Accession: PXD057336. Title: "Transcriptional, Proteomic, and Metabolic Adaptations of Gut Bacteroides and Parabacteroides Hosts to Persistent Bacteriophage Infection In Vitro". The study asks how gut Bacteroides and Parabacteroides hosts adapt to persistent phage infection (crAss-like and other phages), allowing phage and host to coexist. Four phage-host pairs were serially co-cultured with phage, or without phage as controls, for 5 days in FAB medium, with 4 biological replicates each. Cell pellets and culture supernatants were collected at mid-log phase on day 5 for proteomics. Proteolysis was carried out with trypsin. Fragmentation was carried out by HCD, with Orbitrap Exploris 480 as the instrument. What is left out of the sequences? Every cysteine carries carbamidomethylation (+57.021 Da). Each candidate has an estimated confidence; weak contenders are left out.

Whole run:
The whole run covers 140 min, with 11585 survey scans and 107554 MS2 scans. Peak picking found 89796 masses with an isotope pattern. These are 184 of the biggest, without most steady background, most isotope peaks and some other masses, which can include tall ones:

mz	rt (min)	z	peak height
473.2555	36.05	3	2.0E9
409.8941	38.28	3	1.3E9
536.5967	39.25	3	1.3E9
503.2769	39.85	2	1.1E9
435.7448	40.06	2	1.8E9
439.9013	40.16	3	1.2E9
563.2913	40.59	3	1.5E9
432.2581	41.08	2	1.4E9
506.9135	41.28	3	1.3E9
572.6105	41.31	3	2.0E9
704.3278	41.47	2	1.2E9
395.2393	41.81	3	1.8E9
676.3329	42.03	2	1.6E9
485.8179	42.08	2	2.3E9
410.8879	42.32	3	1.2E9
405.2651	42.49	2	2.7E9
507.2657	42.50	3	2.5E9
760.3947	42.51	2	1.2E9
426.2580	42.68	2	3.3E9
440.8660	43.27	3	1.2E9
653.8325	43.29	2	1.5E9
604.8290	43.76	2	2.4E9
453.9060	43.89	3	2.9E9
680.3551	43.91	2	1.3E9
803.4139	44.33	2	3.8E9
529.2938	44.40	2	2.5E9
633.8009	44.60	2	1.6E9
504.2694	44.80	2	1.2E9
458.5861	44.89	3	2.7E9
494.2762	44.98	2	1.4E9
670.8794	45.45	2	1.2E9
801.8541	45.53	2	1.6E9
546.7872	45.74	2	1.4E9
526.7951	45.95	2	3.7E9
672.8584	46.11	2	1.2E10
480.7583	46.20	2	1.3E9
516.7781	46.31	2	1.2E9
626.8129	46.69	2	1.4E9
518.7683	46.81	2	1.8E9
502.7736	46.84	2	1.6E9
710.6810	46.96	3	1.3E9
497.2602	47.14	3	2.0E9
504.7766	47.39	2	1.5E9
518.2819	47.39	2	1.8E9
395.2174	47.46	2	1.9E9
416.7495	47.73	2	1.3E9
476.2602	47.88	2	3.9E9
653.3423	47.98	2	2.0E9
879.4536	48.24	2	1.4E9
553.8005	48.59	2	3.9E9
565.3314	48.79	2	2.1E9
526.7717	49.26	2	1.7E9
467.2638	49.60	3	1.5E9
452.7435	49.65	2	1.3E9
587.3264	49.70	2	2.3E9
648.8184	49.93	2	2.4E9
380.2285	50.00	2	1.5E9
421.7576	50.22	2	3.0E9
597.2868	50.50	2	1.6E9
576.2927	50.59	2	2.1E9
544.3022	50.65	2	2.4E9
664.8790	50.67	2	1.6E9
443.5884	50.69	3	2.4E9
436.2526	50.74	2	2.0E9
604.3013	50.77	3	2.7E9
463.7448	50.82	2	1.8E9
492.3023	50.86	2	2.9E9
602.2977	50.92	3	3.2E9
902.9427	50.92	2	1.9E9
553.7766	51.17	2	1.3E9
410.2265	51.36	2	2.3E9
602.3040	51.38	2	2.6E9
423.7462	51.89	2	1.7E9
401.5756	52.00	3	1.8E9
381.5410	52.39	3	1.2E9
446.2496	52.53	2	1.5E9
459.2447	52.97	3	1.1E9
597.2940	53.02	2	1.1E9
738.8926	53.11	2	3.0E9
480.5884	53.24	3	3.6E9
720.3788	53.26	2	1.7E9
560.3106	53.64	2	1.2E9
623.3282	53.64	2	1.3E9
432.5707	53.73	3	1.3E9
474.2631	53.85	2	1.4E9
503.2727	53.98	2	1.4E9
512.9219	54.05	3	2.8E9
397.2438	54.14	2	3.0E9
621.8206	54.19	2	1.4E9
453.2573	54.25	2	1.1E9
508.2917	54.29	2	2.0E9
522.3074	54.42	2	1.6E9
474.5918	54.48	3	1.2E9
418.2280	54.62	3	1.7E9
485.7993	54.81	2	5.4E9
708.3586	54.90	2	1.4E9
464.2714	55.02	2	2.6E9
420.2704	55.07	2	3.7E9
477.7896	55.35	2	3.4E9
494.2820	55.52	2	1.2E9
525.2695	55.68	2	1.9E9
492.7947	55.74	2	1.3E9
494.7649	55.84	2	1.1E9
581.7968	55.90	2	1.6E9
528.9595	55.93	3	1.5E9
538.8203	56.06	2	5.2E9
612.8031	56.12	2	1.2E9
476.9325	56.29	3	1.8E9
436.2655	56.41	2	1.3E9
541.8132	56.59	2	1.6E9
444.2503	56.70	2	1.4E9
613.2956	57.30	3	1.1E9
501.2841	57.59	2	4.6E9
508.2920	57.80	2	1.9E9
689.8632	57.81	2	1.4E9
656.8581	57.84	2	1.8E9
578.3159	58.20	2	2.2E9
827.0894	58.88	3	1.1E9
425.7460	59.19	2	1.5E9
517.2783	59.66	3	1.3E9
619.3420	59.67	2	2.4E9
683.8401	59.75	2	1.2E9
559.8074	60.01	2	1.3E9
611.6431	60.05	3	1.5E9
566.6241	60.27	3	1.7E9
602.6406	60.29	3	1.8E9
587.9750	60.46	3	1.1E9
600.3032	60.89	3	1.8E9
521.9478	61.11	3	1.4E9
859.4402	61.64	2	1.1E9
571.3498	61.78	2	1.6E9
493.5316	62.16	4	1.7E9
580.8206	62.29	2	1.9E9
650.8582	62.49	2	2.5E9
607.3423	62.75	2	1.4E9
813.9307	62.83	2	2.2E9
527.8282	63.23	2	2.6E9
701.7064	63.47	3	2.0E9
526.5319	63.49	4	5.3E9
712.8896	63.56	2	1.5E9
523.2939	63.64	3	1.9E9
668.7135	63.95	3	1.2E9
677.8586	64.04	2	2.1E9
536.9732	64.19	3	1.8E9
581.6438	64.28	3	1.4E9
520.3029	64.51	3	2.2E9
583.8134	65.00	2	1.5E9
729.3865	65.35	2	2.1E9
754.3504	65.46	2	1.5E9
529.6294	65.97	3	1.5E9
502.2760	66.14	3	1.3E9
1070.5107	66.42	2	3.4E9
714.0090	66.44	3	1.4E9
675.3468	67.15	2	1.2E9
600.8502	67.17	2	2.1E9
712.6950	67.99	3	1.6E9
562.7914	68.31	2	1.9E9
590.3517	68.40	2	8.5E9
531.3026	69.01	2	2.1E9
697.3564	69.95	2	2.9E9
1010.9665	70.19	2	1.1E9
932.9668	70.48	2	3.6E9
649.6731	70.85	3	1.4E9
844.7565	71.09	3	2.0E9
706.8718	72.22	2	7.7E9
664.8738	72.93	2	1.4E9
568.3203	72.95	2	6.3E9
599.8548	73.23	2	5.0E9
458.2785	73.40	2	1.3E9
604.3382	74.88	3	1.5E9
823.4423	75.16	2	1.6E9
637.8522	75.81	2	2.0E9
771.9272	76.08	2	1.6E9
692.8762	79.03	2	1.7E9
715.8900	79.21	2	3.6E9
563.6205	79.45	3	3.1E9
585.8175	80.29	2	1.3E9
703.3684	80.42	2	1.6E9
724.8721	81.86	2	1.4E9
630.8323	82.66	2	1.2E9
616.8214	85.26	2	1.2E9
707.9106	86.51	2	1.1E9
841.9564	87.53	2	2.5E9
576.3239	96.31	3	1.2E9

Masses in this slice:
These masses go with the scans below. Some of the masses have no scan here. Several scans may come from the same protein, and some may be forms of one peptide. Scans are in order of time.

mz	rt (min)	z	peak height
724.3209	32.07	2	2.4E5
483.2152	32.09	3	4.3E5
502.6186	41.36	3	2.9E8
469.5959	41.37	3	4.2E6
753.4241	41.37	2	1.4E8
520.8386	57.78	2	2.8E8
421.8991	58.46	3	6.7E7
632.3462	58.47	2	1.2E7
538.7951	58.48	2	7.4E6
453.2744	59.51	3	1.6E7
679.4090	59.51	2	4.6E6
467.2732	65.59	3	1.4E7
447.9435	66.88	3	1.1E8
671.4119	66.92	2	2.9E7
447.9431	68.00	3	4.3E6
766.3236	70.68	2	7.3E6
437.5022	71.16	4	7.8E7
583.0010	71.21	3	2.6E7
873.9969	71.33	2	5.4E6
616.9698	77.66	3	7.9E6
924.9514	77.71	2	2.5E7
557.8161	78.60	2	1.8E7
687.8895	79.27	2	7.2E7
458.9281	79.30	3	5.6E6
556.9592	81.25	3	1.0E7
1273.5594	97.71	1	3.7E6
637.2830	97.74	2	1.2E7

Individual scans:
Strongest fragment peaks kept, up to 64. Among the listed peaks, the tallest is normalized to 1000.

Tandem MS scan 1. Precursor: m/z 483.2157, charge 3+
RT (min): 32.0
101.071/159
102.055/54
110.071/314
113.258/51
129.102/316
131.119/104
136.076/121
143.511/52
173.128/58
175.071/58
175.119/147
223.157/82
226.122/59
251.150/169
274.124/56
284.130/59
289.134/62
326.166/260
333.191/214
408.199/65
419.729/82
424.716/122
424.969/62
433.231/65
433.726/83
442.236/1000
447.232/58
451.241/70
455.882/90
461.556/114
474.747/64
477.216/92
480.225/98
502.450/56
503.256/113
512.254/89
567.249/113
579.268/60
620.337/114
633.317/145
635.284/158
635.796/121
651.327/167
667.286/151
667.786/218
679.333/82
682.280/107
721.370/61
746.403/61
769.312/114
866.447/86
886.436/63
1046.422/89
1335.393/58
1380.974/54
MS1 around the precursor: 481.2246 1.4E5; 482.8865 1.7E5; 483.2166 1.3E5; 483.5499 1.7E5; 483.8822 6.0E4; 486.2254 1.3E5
Proposed peptide: LCKGGYSDSM[Oxidation]SAR
Match confidence: almost certain, 99%
Source protein: Transcription termination factor Rho (rho, A0AAQ0RRM6, Bacteroides intestinalis)
Fragment annotation: [(667.79, "y12 2+"), (333.19, "y3"), (651.33, "a6"), (175.12, "y1"), (136.08, "imm(Y)"), (769.31, "y7"), (567.25, "y5"), (503.26, "y5-CH4SO"), (682.28, "y6"), (480.23, "y4"), (477.22, "prec-H2O 3+"), (1046.42, "y10"), (679.33, "b6"), (284.13, "y5 2+"), (274.12, "b2")]

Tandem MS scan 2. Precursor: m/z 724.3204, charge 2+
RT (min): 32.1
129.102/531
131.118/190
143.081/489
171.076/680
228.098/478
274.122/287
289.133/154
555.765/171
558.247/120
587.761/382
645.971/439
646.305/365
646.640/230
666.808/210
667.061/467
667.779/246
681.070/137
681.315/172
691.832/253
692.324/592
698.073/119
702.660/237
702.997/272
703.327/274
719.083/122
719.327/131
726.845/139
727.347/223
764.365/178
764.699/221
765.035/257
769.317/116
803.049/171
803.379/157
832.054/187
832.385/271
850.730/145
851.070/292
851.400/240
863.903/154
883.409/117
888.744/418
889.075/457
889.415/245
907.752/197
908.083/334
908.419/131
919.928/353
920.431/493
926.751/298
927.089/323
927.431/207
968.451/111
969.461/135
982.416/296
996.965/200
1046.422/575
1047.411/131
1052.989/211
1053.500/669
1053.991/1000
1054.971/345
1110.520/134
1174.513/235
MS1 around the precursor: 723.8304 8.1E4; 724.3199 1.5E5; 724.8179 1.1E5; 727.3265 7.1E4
Same neutral mass as scan 1, in a different charge state and at about the same time. Recurring here: scan 1's b2, y7, y10 and y12 2+.
Proposed peptide: LCKGGYSDSM[Oxidation]SAR
Match confidence: highly likely, 90%
Source protein: Transcription termination factor Rho (rho, A0AAQ0RRM6, Bacteroides intestinalis)
Fragment annotation: [(692.32, "prec-CH4SO 2+"), (1046.42, "y10"), (587.76, "y11 2+"), (274.12, "b2"), (667.78, "y12 2+"), (1174.51, "y11"), (555.77, "y11-CH4SO 2+"), (1110.52, "y11-CH4SO"), (769.32, "y7")]

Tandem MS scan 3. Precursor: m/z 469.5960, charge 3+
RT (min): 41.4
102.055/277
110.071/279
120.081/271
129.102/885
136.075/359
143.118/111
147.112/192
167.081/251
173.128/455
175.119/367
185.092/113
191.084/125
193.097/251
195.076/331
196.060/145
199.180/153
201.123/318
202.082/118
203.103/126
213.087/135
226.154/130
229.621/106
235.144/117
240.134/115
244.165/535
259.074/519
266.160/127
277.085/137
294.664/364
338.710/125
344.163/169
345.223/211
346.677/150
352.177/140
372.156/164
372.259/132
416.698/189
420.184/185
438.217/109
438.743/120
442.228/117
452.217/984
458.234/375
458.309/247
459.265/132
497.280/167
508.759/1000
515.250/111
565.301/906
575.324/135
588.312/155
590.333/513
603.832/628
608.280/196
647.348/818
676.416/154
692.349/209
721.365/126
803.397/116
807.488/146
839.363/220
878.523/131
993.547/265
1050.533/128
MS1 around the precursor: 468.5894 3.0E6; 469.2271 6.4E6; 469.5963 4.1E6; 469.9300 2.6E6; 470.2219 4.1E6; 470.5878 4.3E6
Proposed peptide: LSGGVDANALHKPK
Match confidence: almost certain, 99%
Source protein: Transcription termination factor Rho (rho, A0AAQ0RRM6, Bacteroides intestinalis)
Fragment annotation: [(129.10, "y1-H2O"), (647.35, "y13 2+"), (603.83, "y12 2+"), (244.17, "y2"), (173.13, "a2"), (201.12, "b2"), (110.07, "imm(H)"), (993.55, "y9"), (147.11, "y1"), (497.28, "y9 2+"), (676.42, "y6-NH3"), (807.49, "y7"), (575.32, "y11 2+"), (372.26, "y3"), (878.52, "y8"), (226.15, "y2-H2O"), (338.71, "y6-NH3 2+"), (202.08, "SGG internal"), (240.13, "b3-H2O")]

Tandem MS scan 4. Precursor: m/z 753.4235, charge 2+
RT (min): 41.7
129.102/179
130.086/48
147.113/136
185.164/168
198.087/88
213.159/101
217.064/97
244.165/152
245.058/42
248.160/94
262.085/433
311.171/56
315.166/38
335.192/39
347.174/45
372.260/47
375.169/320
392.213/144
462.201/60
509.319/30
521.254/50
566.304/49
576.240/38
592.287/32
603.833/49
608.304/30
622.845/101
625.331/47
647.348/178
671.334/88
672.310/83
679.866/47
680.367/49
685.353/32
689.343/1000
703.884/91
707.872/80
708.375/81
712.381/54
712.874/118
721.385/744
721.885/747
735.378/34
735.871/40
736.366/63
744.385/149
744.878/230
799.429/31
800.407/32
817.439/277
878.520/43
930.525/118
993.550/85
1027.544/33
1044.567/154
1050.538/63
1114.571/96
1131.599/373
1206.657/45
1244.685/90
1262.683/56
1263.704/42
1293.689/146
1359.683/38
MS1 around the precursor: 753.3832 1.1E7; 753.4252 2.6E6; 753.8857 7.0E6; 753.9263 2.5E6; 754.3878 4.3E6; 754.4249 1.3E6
Relative to scan 3, the neutral mass is about 99.07 Da heavier. The two peak together, so the shorter may have broken off the longer in the ion source. Recurring here: scan 3's y1, y2, y3, y8, y9, y12 2+ and y13 2+.
Proposed peptide: VLSGGVDANALHKPK
Match confidence: almost certain, 99%
Source protein: Transcription termination factor Rho (rho, A0AAQ0RRM6, Bacteroides intestinalis)
Fragment annotation: [(129.10, "y1-H2O"), (647.35, "y13 2+"), (185.16, "a2"), (244.17, "y2"), (1293.69, "y13"), (147.11, "y1"), (622.85, "b13-H2O 2+"), (213.16, "b2"), (703.88, "y14 2+"), (993.55, "y9"), (1262.68, "b13"), (603.83, "y12 2+"), (680.37, "b14 2+"), (130.09, "y1-NH3"), (372.26, "y3"), (1206.66, "y12"), (878.52, "y8"), (509.32, "y4")]
Probable co-eluting peptide: M[Oxidation]NLSNLKPAEGSTK/2 at m/z 753.38, with y2 248.16, b2 262.09, y3 335.19, b3 375.17, y4 392.21, b4 462.20, y5 521.25, b5 576.24, y7 689.34, y8 817.44, y9 930.53, y10 1044.57, y11 1131.60, y12 1244.69

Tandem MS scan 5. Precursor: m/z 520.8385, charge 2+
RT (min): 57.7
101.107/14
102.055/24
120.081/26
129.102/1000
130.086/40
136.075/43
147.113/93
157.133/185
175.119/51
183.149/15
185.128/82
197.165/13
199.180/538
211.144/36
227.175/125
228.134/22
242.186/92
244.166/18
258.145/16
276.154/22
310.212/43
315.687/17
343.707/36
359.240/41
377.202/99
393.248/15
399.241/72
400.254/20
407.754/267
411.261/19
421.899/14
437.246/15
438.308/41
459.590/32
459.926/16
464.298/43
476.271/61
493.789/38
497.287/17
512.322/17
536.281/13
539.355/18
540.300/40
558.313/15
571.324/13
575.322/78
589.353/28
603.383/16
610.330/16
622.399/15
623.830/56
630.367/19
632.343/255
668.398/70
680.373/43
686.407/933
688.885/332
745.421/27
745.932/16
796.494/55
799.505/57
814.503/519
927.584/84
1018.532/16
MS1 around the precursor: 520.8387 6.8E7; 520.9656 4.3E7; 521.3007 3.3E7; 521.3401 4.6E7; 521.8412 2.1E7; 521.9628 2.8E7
Proposed peptide: IIKPLVTEK
Match confidence: about even, 50%
Other candidates: IIKPIVTEK - about even, 50%
Source protein: Large ribosomal subunit protein uL23 (rplW, A0A139L2V9, Bacteroides intestinalis)
Fragment annotation for the first candidate: [(129.10, "y1-H2O"), (686.41, "y6"), (199.18, "a2"), (814.50, "y7"), (407.75, "y7 2+"), (227.18, "b2"), (377.20, "y3"), (147.11, "y1"), (242.19, "IK internal"), (927.58, "y8"), (399.24, "y7-NH3 2+"), (668.40, "y6-H2O"), (476.27, "y4"), (796.49, "y7-H2O"), (464.30, "y8 2+"), (310.21, "PLV internal"), (438.31, "KPLV internal"), (130.09, "y1-NH3"), (540.30, "PLVTE internal"), (211.14, "PL internal"), (343.71, "y6 2+"), (589.35, "y5"), (102.06, "imm(E)"), (276.15, "y2"), (411.26, "PLVT internal"), (512.32, "prec-NH3 2+"), (258.15, "y2-H2O"), (183.15, "PL-CO internal"), (101.11, "imm(K)")]

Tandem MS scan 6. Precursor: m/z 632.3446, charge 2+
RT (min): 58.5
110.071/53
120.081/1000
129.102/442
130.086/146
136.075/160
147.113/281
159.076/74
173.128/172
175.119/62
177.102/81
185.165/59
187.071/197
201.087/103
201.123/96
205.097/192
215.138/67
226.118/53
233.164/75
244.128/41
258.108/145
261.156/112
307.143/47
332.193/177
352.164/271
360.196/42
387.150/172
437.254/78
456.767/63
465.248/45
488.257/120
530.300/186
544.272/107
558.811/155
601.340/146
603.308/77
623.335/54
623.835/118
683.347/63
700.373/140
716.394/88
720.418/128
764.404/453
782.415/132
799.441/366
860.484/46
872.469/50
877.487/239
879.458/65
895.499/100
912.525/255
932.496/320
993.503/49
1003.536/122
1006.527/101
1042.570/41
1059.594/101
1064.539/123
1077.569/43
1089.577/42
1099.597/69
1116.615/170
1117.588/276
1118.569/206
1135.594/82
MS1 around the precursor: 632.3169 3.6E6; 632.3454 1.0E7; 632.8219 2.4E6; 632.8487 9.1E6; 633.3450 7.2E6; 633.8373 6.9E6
Proposed peptide: FGFIVRPDANK
Match confidence: almost certain, 99%
Source protein: Large ribosomal subunit protein uL23 (rplW, A0A139L2V9, Bacteroides intestinalis)
Fragment annotation: [(120.08, "imm(F)"), (129.10, "y1-H2O"), (799.44, "y7"), (932.50, "b8"), (147.11, "y1"), (1117.59, "b10"), (352.16, "b3"), (912.53, "y8"), (205.10, "b2"), (530.30, "y9 2+"), (332.19, "y3"), (1116.62, "y10"), (558.81, "y10 2+"), (130.09, "y1-NH3"), (700.37, "y6"), (782.42, "y7-NH3"), (720.42, "b6"), (1003.54, "b9"), (623.84, "prec-NH3 2+"), (261.16, "y2"), (544.27, "y5"), (1059.59, "y9"), (895.50, "y8-NH3"), (177.10, "a2"), (437.25, "a4"), (1099.60, "y10-NH3"), (456.77, "y8 2+"), (683.35, "y6-NH3"), (623.34, "prec-H2O 2+"), (465.25, "b4"), (1089.58, "a10"), (244.13, "y2-NH3"), (1042.57, "y9-NH3")]
Probable co-eluting peptide: DAAEIYIQQGR/2 at m/z 632.32, with y1 175.12, b2 187.07, b3 258.11, y3 360.20, b4 387.15, y4 488.26, y5 601.34, y6 764.40, y7 877.49, y8 1006.53, y9 1077.57

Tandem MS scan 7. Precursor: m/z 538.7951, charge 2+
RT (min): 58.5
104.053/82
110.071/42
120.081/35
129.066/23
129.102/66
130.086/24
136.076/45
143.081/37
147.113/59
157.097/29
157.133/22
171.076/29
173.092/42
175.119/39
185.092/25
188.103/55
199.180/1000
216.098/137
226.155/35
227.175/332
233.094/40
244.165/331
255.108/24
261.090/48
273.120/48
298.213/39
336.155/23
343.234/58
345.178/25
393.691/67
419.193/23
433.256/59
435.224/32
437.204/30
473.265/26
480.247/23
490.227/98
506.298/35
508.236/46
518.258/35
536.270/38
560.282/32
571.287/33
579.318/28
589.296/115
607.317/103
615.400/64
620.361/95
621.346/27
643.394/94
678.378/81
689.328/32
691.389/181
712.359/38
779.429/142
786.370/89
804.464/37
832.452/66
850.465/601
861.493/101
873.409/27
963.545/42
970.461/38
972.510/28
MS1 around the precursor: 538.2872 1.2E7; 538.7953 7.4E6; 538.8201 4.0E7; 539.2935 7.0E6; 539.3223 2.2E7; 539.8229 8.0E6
Proposed peptide: NTGIAGGFIAR
Match confidence: almost certain, 99%
Source protein: DUF6089 domain-containing protein (DW712_09340, A0A414LCC4, Bacteroides intestinalis)
Fragment annotation: [(691.39, "y7"), (216.10, "b2"), (861.49, "y9"), (188.10, "a2"), (273.12, "b3"), (175.12, "y1"), (804.46, "y8"), (120.08, "imm(F)"), (571.29, "b7"), (473.27, "y10-NH3 2+"), (255.11, "b3-H2O")]
Probable co-eluting peptide: LIATATYVPK/2 at m/z 538.82, with y1 147.11, b2 227.18, y2 244.17, b3 298.21, y3 343.23, y4 506.30, y6 678.38, y7 779.43, y8 850.47, y9 963.55

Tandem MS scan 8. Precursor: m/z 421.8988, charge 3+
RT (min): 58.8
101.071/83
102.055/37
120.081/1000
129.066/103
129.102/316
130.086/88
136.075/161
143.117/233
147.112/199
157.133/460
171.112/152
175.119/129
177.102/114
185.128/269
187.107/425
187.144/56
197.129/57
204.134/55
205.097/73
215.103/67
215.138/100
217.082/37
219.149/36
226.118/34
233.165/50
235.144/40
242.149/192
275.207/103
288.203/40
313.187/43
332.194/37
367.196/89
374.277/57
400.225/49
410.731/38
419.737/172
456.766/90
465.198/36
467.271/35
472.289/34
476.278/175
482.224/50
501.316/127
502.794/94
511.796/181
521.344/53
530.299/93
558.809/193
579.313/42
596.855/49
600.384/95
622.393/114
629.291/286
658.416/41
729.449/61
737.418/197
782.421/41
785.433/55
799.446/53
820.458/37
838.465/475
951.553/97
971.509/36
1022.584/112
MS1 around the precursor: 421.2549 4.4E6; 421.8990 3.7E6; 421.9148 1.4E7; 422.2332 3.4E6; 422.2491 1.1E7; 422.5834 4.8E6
Same neutral mass as scan 6, in a different charge state and at about the same time. Shared peaks include that scan's b2, y1, y3, y7, y8 2+, y9 2+ and y10 2+.
Proposed peptide: FGFIVRPDANK
Match confidence: almost certain, 99%
Source protein: Large ribosomal subunit protein uL23 (rplW, A0A139L2V9, Bacteroides intestinalis)
Fragment annotation: [(120.08, "imm(F)"), (129.10, "y1-H2O"), (147.11, "y1"), (558.81, "y10 2+"), (177.10, "a2"), (530.30, "y9 2+"), (456.77, "y8 2+"), (130.09, "y1-NH3"), (205.10, "b2"), (799.45, "y7"), (400.23, "y7 2+"), (782.42, "y7-NH3"), (332.19, "y3")]

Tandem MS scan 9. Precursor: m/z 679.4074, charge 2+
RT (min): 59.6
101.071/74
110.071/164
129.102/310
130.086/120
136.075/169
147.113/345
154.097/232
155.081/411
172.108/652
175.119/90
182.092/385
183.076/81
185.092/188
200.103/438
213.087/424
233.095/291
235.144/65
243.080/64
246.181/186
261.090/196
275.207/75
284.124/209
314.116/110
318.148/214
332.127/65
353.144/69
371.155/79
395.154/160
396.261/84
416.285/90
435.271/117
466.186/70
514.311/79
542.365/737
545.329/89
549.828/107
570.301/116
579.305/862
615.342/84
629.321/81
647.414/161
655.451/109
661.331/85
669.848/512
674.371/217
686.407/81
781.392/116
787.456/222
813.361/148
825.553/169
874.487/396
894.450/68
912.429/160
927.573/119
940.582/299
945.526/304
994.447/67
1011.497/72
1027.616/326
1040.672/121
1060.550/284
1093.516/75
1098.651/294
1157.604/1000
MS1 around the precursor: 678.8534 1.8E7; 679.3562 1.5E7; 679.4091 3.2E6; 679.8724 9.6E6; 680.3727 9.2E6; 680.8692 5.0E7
Proposed peptide: M[Oxidation]GIIIKPLVTEK
Match confidence: more likely than not, 80%
Other candidates: M[Oxidation]GIIIKPIVTEK - less likely, 10%
Source protein: Large ribosomal subunit protein uL23 (rplW, A0A139L2V9, Bacteroides intestinalis)
Fragment annotation for the first candidate: [(147.11, "y1"), (129.10, "y1-H2O"), (318.15, "b3"), (647.41, "prec-CH4SO 2+"), (1040.67, "y9"), (130.09, "y1-NH3"), (686.41, "y6")]
Probable co-eluting peptide: QAPDASLEEAVVK/2 at m/z 678.85, with b2 200.10, y2 246.18, y4 416.29, y5 545.33, y6 674.37, y7 787.46, y8 874.49, y9 945.53, y10 1060.55, y11 1157.60

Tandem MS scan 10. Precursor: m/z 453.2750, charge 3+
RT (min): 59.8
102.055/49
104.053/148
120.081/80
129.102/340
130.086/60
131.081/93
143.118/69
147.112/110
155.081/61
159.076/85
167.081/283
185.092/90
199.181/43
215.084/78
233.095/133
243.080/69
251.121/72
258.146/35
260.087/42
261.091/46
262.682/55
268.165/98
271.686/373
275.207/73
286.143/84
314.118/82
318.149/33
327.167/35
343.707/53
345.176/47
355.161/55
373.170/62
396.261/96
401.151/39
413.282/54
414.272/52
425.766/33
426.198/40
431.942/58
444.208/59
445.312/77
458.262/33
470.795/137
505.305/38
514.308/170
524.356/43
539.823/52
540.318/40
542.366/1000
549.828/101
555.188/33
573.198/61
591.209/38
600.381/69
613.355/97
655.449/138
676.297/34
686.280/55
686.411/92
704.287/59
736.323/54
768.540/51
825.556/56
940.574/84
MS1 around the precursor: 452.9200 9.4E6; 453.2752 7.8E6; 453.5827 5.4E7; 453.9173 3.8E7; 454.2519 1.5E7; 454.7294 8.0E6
Proposed peptide: M[Oxidation]GIIIKPLVTEK
Match confidence: more likely than not, 80%
Other candidates: M[Oxidation]GIIIKPIVTEK - less likely, 10%
Source protein: Large ribosomal subunit protein uL23 (rplW, A0A139L2V9, Bacteroides intestinalis)
Fragment annotation for the first candidate: [(129.10, "y1-H2O"), (104.05, "imm(M)"), (147.11, "y1"), (686.41, "y6"), (130.09, "y1-NH3"), (431.94, "prec-CH4SO 3+"), (343.71, "y6 2+"), (102.06, "imm(E)"), (258.15, "y2-H2O"), (458.26, "y4-H2O"), (318.15, "b3")]

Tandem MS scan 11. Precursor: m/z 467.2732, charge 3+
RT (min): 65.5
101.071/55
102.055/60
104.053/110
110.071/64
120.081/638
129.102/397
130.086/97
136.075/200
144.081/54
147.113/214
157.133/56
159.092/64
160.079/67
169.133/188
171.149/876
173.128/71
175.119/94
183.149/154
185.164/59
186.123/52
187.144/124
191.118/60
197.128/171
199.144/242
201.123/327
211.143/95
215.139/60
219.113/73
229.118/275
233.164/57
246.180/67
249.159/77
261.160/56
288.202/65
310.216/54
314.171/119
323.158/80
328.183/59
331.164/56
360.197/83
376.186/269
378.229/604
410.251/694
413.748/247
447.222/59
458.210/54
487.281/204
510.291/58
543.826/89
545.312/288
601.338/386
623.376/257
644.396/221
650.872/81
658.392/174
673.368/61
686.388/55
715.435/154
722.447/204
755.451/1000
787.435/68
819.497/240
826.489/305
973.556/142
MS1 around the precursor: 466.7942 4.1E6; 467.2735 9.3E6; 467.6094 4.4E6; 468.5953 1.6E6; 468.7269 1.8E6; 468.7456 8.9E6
Proposed peptide: VVDLFAPIGKGQR
Match confidence: almost certain, 99%
Source protein: Transcription termination factor Rho (rho, A0AAQ0RRM6, Bacteroides intestinalis)
Fragment annotation: [(755.45, "y7"), (171.15, "a2"), (120.08, "imm(F)"), (378.23, "y7 2+"), (601.34, "y11 2+"), (201.12, "DL-CO internal"), (826.49, "y8"), (545.31, "y5"), (229.12, "DL internal"), (376.19, "DLF internal"), (413.75, "y8 2+"), (199.14, "b2"), (487.28, "y9 2+"), (658.39, "y6"), (973.56, "y9"), (314.17, "b3"), (175.12, "y1"), (543.83, "y10 2+"), (360.20, "y3"), (650.87, "y12 2+"), (219.11, "FA internal"), (191.12, "FA-CO internal"), (328.18, "VDL internal"), (447.22, "DLFA internal"), (233.16, "LF-CO internal"), (261.16, "LF internal"), (101.07, "imm(Q)"), (186.12, "GK internal")]
Probable co-eluting peptide: IPVIVTYK/2 at m/z 466.79, with y1 147.11, b2 211.14, y4 510.29, y5 623.38, y6 722.45, y7 819.50

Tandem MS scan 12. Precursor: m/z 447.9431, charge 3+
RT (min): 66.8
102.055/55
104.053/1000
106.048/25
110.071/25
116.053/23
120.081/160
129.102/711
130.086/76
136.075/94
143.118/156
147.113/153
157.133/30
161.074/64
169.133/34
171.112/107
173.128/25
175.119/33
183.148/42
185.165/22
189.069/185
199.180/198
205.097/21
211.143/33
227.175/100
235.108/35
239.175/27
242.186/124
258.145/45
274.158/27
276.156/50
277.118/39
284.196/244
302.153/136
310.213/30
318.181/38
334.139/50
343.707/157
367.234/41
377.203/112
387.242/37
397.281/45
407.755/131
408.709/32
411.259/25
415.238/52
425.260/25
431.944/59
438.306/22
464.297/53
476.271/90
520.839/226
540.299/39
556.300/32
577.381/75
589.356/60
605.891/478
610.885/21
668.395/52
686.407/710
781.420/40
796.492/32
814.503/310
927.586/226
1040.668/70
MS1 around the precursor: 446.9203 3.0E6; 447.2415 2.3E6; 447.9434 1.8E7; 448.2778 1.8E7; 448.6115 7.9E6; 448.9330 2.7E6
Proposed peptide: MGIIIKPLVTEK
Match confidence: highly likely, 90%
Other candidates: MGIIIKPIVTEK - less likely, 10%
Source protein: Large ribosomal subunit protein uL23 (rplW, A0A139L2V9, Bacteroides intestinalis)
Fragment annotation for the first candidate: [(104.05, "imm(M)"), (129.10, "y1-H2O"), (686.41, "y6"), (605.89, "y11 2+"), (814.50, "y7"), (284.20, "GII internal"), (520.84, "y9 2+"), (927.59, "y8"), (199.18, "II-CO internal"), (189.07, "b2"), (343.71, "y6 2+"), (143.12, "GI-CO internal"), (147.11, "y1"), (302.15, "b3"), (407.76, "y7 2+"), (242.19, "IK internal"), (377.20, "y3"), (171.11, "GI internal"), (227.18, "II internal"), (476.27, "y4"), (130.09, "y1-NH3"), (577.38, "y10 2+"), (1040.67, "y9"), (161.07, "a2"), (589.36, "y5"), (102.06, "imm(E)"), (464.30, "y8 2+"), (415.24, "b4"), (668.40, "y6-H2O"), (276.16, "y2"), (397.28, "GIII internal"), (258.15, "y2-H2O"), (183.15, "PL-CO internal"), (540.30, "PLVTE internal"), (387.24, "a4"), (211.14, "PL internal"), (796.49, "y7-H2O"), (310.21, "PLV internal"), (274.16, "a3"), (411.26, "PLVT internal"), (438.31, "KPLV internal")]

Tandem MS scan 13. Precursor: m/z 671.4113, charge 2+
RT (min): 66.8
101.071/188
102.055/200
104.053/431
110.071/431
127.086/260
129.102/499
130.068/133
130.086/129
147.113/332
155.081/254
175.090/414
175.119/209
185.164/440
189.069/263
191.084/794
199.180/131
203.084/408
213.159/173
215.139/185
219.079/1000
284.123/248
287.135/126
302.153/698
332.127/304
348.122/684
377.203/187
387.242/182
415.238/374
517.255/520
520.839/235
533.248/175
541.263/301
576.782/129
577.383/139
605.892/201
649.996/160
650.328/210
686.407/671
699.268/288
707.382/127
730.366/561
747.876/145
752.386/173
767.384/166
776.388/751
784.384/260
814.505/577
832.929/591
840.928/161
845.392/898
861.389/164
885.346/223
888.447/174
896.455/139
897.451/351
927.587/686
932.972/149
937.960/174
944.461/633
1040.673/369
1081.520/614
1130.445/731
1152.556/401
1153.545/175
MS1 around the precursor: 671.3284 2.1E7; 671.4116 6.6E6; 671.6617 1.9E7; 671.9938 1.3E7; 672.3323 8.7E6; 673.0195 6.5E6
Same neutral mass as scan 12, at another charge and at about the same time. The peaks in common include scan 12's y3, y6, y7, y8, y9, y9 2+, y10 2+ and y11 2+.
Proposed peptide: MGIIIKPLVTEK
Match confidence: highly likely, 90%
Other candidates: MGIIIKPIVTEK - less likely, 10%
Source protein: Large ribosomal subunit protein uL23 (rplW, A0A139L2V9, Bacteroides intestinalis)
Fragment annotation for the first candidate: [(302.15, "b3"), (927.59, "y8"), (686.41, "y6"), (814.51, "y7"), (129.10, "y1-H2O"), (104.05, "imm(M)"), (415.24, "b4"), (1040.67, "y9"), (147.11, "y1"), (189.07, "b2"), (520.84, "y9 2+"), (605.89, "y11 2+"), (102.06, "imm(E)"), (377.20, "y3"), (387.24, "a4"), (577.38, "y10 2+"), (130.09, "y1-NH3")]
Probable co-eluting peptide: M[Oxidation]AELGTQLAHVDGGVPNMR/3 at m/z 671.32, with y1 175.12, b2 219.08, b3 348.12, y4 517.26, y7 730.37, y8 845.39, y9 944.46, y10 1081.52, y11 1152.56

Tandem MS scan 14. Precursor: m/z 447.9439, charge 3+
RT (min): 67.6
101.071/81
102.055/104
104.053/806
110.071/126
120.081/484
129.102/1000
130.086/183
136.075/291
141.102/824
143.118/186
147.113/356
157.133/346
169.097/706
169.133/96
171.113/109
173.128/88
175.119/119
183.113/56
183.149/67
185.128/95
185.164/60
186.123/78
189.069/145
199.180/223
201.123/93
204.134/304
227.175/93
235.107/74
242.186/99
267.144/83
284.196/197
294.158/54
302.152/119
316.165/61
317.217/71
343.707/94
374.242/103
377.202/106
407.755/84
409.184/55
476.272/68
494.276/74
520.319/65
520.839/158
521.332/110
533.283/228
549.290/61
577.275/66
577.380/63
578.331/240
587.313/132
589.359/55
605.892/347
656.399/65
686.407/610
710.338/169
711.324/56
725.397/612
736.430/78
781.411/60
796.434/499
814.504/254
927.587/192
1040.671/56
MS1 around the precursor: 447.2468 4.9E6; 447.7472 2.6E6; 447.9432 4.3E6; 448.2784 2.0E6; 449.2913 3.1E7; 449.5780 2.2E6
The same neutral mass as scan 13, in a different charge state. The peaks in common include that scan's y3, y6, y7, y8, y9, y9 2+, y10 2+ and y11 2+.
Proposed peptide: MGIIIKPLVTEK
Match confidence: highly likely, 90%
Other candidates: MGIIIKPIVTEK - less likely, 10%
Source protein: Large ribosomal subunit protein uL23 (rplW, A0A139L2V9, Bacteroides intestinalis)
Fragment annotation for the first candidate: [(129.10, "y1-H2O"), (104.05, "imm(M)"), (686.41, "y6"), (147.11, "y1"), (605.89, "y11 2+"), (814.50, "y7"), (284.20, "GII internal"), (927.59, "y8"), (130.09, "y1-NH3"), (520.84, "y9 2+"), (189.07, "b2"), (302.15, "b3"), (377.20, "y3"), (102.06, "imm(E)"), (343.71, "y6 2+"), (407.76, "y7 2+"), (476.27, "y4"), (577.38, "y10 2+"), (1040.67, "y9"), (589.36, "y5")]

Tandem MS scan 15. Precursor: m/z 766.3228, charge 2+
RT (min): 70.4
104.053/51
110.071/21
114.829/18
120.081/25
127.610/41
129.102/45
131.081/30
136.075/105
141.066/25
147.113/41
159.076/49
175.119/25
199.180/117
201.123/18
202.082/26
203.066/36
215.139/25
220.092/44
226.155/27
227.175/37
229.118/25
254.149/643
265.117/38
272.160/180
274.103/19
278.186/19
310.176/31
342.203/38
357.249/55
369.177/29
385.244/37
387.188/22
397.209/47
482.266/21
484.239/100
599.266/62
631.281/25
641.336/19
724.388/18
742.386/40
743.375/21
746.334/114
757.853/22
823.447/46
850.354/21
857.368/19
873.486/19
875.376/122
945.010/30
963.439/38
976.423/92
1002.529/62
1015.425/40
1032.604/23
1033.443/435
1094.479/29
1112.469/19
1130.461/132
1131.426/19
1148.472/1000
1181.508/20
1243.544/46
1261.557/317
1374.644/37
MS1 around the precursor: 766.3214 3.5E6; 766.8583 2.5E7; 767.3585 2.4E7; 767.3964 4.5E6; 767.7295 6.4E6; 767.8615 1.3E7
Proposed peptide: TKDNDEFLMSMNS
Match confidence: highly likely, 90%
Source protein: Transcription termination factor Rho (rho, A0AAQ0RRM6, Bacteroides intestinalis)
Fragment annotation: [(104.05, "imm(M)"), (220.09, "y2"), (963.44, "b8"), (203.07, "y2-NH3"), (1094.48, "b9"), (202.08, "y2-H2O"), (120.08, "imm(F)"), (850.35, "b7"), (1181.51, "b10")]
Probable co-eluting peptide: GTLIDGTEFDSSYK/2 at m/z 766.86, with y1 147.11, b2 159.08, b3 272.16, y2 310.18, b4 385.24, y3 397.21, y4 484.24, y5 599.27, y6 746.33, y7 875.38, y8 976.42, y9 1033.44, y10 1148.47, y11 1261.56, y12 1374.64

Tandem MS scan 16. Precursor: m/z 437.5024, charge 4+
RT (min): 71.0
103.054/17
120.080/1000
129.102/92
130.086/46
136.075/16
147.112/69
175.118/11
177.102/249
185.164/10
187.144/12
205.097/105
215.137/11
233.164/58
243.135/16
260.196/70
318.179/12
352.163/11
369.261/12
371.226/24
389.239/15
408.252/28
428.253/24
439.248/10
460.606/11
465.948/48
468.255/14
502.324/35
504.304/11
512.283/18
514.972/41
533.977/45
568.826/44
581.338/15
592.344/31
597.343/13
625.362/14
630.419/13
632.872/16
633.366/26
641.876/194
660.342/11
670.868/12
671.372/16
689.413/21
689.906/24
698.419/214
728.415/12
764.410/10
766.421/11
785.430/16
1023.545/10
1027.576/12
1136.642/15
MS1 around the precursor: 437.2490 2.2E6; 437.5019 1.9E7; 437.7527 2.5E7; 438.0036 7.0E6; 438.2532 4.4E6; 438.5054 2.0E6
Against scan 6, the neutral mass is about 483.31 Da heavier. The peaks in common include scan 6's b2, b3 and y1. Moved by the same mass, divided by the ion's charge: that scan's y5 to 1027.58 (y9 here), y8 2+ to 698.42 (y12 2+ here).
Proposed peptide: FGFIVRPDANKLEIK
Match confidence: almost certain, 99%
Source protein: Large ribosomal subunit protein uL23 (rplW, A0A139L2V9, Bacteroides intestinalis)
Fragment annotation: [(120.08, "imm(F)"), (177.10, "a2"), (698.42, "y12 2+"), (641.88, "y11 2+"), (205.10, "b2"), (129.10, "y1-H2O"), (260.20, "y2"), (147.11, "y1"), (465.95, "y12 3+"), (130.09, "y1-NH3"), (533.98, "y14 3+"), (514.97, "y13 3+"), (502.32, "y4"), (592.34, "y10 2+"), (408.25, "y7 2+"), (633.37, "y11-NH3 2+"), (689.91, "y12-NH3 2+"), (428.25, "y11 3+"), (371.23, "y3-H2O"), (689.41, "y12-H2O 2+"), (243.14, "LE internal"), (671.37, "b12-NH3 2+"), (632.87, "y11-H2O 2+"), (389.24, "y3"), (468.26, "VRPD internal"), (630.42, "y5"), (1027.58, "y9"), (318.18, "GFI internal"), (369.26, "IVR internal"), (352.16, "b3"), (215.14, "LE-CO internal")]

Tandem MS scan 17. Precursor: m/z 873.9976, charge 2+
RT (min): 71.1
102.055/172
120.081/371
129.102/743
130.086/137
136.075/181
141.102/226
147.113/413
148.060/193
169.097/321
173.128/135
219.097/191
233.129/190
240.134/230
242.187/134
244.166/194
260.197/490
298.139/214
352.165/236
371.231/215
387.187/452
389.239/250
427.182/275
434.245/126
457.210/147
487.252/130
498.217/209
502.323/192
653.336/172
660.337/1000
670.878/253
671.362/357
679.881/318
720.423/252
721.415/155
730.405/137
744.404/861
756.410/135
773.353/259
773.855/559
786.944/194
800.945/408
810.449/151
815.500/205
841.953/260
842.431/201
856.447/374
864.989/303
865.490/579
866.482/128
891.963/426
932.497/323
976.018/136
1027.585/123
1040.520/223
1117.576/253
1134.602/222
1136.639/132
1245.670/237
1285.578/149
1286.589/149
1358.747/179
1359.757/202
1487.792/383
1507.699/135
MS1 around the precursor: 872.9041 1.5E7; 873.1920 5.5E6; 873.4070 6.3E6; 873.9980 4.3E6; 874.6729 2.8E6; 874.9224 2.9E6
Same neutral mass as scan 16, in a different charge state and at about the same time. Recurring here: scan 16's b3, y1, y2, y3, y4 and y9.
Proposed peptide: FGFIVRPDANKLEIK
Match confidence: almost certain, 99%
Source protein: Large ribosomal subunit protein uL23 (rplW, A0A139L2V9, Bacteroides intestinalis)
Fragment annotation: [(744.40, "b13 2+"), (129.10, "y1-H2O"), (865.49, "prec-NH3 2+"), (260.20, "y2"), (147.11, "y1"), (800.95, "b14 2+"), (1487.79, "b13"), (120.08, "imm(F)"), (671.36, "b12-NH3 2+"), (932.50, "b8"), (679.88, "b12 2+"), (864.99, "prec-H2O 2+"), (670.88, "b12-H2O 2+"), (1117.58, "b10"), (720.42, "b6"), (389.24, "y3"), (1245.67, "b11"), (352.17, "b3"), (371.23, "y3-H2O"), (815.50, "y7"), (1359.76, "b12 13C"), (502.32, "y4"), (1358.75, "b12"), (102.06, "imm(E)"), (130.09, "y1-NH3"), (242.19, "y2-H2O"), (1027.59, "y9")]

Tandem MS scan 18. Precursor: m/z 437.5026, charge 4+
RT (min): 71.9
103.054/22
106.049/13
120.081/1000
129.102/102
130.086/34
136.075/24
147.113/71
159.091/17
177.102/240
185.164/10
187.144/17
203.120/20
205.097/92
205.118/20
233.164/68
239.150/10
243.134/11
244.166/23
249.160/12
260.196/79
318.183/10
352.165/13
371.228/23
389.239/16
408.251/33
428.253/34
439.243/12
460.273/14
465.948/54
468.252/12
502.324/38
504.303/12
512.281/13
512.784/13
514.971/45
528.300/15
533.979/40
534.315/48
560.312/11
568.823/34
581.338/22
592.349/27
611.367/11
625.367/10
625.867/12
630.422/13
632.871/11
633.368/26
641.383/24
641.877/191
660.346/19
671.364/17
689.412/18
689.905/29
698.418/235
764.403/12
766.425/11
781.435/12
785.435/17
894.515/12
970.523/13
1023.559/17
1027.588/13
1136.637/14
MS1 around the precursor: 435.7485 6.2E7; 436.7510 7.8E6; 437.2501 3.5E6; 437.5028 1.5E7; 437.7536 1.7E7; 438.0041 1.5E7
Same neutral mass as scan 17, in a different charge state. The peaks in common include that scan's b3, y1, y2, y3 and y4.
Proposed peptide: FGFIVRPDANKLEIK
Match confidence: almost certain, 99%
Source protein: Large ribosomal subunit protein uL23 (rplW, A0A139L2V9, Bacteroides intestinalis)
Fragment annotation: [(120.08, "imm(F)"), (177.10, "a2"), (698.42, "y12 2+"), (641.88, "y11 2+"), (129.10, "y1-H2O"), (205.10, "b2"), (260.20, "y2"), (147.11, "y1"), (465.95, "y12 3+"), (534.32, "y14 3+ 13C"), (514.97, "y13 3+"), (533.98, "y14 3+"), (502.32, "y4"), (130.09, "y1-NH3"), (428.25, "y11 3+"), (408.25, "y7 2+"), (689.91, "y12-NH3 2+"), (592.35, "y10 2+"), (633.37, "y11-NH3 2+"), (371.23, "y3-H2O"), (689.41, "y12-H2O 2+"), (671.36, "b12-NH3 2+"), (389.24, "y3"), (630.42, "y5"), (352.17, "b3"), (468.25, "VRPD internal"), (243.13, "LE internal"), (632.87, "y11-H2O 2+"), (318.18, "GFI internal")]

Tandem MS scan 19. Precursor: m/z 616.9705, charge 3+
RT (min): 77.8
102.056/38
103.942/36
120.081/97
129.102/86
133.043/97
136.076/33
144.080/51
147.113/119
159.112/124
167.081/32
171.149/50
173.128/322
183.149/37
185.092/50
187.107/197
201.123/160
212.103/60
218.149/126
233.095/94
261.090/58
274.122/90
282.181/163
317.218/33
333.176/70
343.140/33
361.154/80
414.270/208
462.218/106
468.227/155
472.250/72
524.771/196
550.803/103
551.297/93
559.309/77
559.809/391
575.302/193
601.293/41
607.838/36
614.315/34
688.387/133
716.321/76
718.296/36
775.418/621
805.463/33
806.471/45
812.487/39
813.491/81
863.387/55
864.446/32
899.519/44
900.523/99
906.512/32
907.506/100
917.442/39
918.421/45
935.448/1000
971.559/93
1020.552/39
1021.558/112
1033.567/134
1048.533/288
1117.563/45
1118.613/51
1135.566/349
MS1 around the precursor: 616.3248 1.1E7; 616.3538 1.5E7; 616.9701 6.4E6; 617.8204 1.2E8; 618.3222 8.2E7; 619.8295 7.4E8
Proposed peptide: TVNAEVIASTFDEPAER
Match confidence: highly likely, 90%
Source protein: Transcription termination factor Rho (rho, A0AAQ0RRM6, Bacteroides intestinalis)
Fragment annotation: [(173.13, "a2"), (201.12, "b2"), (120.08, "imm(F)"), (716.32, "y6"), (472.25, "y4"), (863.39, "y7"), (601.29, "y5"), (102.06, "imm(E)"), (614.32, "b6")]
Probable co-eluting peptide: VSICSIIEDAK/2 at m/z 617.82, with y1 147.11, b2 187.11, y2 218.15, y3 333.18, y4 462.22, y5 575.30, y6 688.39, y7 775.42, y8 935.45, y9 1048.53, y10 1135.57

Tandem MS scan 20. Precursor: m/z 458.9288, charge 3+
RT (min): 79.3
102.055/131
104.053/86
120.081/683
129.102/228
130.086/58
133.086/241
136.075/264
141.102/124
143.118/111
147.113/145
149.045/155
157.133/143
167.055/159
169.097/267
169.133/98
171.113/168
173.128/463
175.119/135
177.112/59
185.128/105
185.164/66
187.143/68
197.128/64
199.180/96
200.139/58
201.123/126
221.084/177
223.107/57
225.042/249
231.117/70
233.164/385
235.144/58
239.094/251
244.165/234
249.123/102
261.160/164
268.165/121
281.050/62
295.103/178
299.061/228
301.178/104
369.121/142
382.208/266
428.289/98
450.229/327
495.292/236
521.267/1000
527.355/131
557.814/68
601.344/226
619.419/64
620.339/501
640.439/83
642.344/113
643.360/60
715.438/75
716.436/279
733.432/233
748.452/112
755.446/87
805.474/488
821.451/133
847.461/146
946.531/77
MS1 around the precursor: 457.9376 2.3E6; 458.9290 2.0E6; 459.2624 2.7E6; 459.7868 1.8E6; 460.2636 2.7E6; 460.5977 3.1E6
Proposed peptide: IFPAVNIVASSTR
Match confidence: almost certain, 99%
Source protein: Transcription termination factor Rho (rho, A0AAQ0RRM6, Bacteroides intestinalis)
Fragment annotation: [(521.27, "y5"), (120.08, "imm(F)"), (620.34, "y6"), (233.16, "a2"), (450.23, "y4"), (382.21, "PAVN internal"), (495.29, "PAVNI internal"), (261.16, "b2"), (847.46, "y8"), (175.12, "y1"), (268.17, "PAV internal"), (755.45, "b7"), (946.53, "y9"), (557.81, "y11 2+")]

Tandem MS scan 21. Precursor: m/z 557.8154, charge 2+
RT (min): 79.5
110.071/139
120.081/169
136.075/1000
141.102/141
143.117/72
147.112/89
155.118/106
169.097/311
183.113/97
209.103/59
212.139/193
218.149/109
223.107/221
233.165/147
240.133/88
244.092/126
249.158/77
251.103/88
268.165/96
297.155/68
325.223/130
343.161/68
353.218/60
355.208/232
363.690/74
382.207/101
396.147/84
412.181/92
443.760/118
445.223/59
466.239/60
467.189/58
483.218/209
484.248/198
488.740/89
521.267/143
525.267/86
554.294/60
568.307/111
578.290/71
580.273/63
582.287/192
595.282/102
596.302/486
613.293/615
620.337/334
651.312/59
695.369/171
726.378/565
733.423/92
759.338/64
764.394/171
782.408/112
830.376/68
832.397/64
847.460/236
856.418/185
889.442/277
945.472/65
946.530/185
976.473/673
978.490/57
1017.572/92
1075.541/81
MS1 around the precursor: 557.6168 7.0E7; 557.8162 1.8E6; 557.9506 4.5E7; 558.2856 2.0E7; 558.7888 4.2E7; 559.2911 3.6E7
Relative to scan 20, the neutral mass is about 260.15 Da lighter. The peaks in common include that scan's y5, y6, y8 and y9.
Proposed peptide: PAVNIVASSTR
Match confidence: almost certain, 99%
Source protein: Transcription termination factor Rho (rho, A0AAQ0RRM6, Bacteroides intestinalis)
Fragment annotation: [(620.34, "y6"), (169.10, "b2"), (847.46, "y8"), (946.53, "y9"), (521.27, "y5"), (141.10, "a2"), (382.21, "b4"), (268.17, "b3"), (1017.57, "y10"), (733.42, "y7")]

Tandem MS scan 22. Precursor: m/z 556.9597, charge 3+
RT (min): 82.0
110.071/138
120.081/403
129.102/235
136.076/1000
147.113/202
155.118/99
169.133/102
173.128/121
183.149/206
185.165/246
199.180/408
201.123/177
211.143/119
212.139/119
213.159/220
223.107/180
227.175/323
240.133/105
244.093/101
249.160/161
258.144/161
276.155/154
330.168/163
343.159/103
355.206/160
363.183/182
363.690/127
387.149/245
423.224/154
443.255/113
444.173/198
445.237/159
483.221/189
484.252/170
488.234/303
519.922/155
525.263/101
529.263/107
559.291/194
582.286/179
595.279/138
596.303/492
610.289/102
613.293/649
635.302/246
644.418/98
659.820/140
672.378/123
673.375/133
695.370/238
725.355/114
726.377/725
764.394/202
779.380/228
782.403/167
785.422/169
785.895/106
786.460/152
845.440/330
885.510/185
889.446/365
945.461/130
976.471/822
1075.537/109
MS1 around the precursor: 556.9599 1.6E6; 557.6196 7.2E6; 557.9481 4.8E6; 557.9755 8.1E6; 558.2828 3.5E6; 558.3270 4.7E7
Proposed peptide: VPFEHLTPLFPDEK
Match confidence: highly likely, 90%
Source protein: Transcription termination factor Rho (rho, A0AAQ0RRM6, Bacteroides intestinalis)
Fragment annotation: [(120.08, "imm(F)"), (845.44, "y7"), (488.23, "y4"), (635.30, "y5"), (129.10, "y1-H2O"), (147.11, "y1"), (258.14, "y2-H2O"), (423.22, "y7 2+"), (276.16, "y2"), (110.07, "imm(H)"), (169.13, "a2")]

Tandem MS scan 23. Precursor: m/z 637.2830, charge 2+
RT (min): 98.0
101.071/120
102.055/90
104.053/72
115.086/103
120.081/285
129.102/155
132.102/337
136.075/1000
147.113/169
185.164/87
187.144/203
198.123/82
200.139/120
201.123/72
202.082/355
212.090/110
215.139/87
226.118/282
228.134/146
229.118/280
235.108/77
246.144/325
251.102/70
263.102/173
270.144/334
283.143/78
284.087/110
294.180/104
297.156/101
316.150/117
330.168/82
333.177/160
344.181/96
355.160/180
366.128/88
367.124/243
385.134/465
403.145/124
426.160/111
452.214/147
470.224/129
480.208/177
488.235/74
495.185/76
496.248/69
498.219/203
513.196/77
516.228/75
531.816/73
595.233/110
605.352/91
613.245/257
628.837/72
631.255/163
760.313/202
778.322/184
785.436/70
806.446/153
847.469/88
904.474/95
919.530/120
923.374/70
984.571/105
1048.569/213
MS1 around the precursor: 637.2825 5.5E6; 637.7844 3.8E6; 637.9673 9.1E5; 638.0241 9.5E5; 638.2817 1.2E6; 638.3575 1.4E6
Proposed peptide: EGDTIDFYSNI
Match confidence: almost certain, 99%
Source protein: Large ribosomal subunit protein uL23 (rplW, A0A139L2V9, Bacteroides intestinalis)
Fragment annotation: [(136.08, "imm(Y)"), (385.13, "b4-H2O"), (202.08, "SN internal"), (132.10, "y1"), (246.14, "y2"), (120.08, "imm(F)"), (229.12, "y2-NH3"), (613.25, "b6-H2O"), (187.14, "TI-CO internal"), (498.22, "b5-H2O"), (760.31, "b7-H2O"), (778.32, "b7"), (263.10, "DF internal"), (631.26, "b6"), (333.18, "y3"), (228.13, "y2-H2O"), (403.15, "b4"), (316.15, "y3-NH3"), (284.09, "b3-H2O"), (102.06, "a1"), (215.14, "TI internal"), (330.17, "DTI internal"), (513.20, "DFYS internal"), (235.11, "DF-CO internal"), (516.23, "b5"), (488.24, "a5"), (923.37, "b8-H2O"), (251.10, "YS internal")]

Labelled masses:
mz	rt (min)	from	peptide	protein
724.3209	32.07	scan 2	LCKGGYSDSM[Oxidation]SAR	rho
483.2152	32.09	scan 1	LCKGGYSDSM[Oxidation]SAR	rho
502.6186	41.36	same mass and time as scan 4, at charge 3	VLSGGVDANALHKPK	rho
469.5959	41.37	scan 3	LSGGVDANALHKPK	rho
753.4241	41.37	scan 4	VLSGGVDANALHKPK	rho
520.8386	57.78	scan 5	IIKPLVTEK (I or L uncertain)	rplW
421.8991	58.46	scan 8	FGFIVRPDANK	rplW
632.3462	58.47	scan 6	FGFIVRPDANK	rplW
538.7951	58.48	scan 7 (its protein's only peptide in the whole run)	NTGIAGGFIAR	DUF6089 domain-containing protein (A0A414LCC4) (rests on one peptide)
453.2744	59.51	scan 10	M[Oxidation]GIIIKPLVTEK (I or L uncertain)	rplW
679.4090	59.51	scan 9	M[Oxidation]GIIIKPLVTEK (I or L uncertain)	rplW
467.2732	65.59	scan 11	VVDLFAPIGKGQR	rho
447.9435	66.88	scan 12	MGIIIKPLVTEK	rplW
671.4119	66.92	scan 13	MGIIIKPLVTEK	rplW
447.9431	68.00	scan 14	MGIIIKPLVTEK	rplW
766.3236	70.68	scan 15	TKDNDEFLMSMNS	rho
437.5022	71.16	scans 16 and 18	FGFIVRPDANKLEIK	rplW
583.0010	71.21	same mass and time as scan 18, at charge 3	FGFIVRPDANKLEIK	rplW
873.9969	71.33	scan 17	FGFIVRPDANKLEIK	rplW
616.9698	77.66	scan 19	TVNAEVIASTFDEPAER	rho
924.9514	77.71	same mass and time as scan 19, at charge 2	TVNAEVIASTFDEPAER	rho
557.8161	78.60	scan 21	PAVNIVASSTR	rho
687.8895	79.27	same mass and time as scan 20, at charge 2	IFPAVNIVASSTR	rho
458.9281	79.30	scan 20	IFPAVNIVASSTR	rho
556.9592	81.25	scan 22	VPFEHLTPLFPDEK	rho
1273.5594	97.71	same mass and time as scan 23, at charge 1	EGDTIDFYSNI	rplW
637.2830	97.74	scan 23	EGDTIDFYSNI	rplW

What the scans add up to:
- Scans 1, 2, 3, 4, 11, 15, 19, 20, 21 and 22: 9 peptides of Transcription termination factor Rho (rho, A0AAQ0RRM6, Bacteroides intestinalis). These scans cover residues 401-414, 417-442, 491-507, 553-567, 623-635 and 675-687 of its 687 residues.
- Scans 5, 6, 8, 9, 10, 12, 13, 14, 16, 17, 18 and 23: 5 peptides of Large ribosomal subunit protein uL23 (rplW, A0A139L2V9, Bacteroides intestinalis). These scans cover residues 1-12, 24-38 and 87-97 of its 97 residues.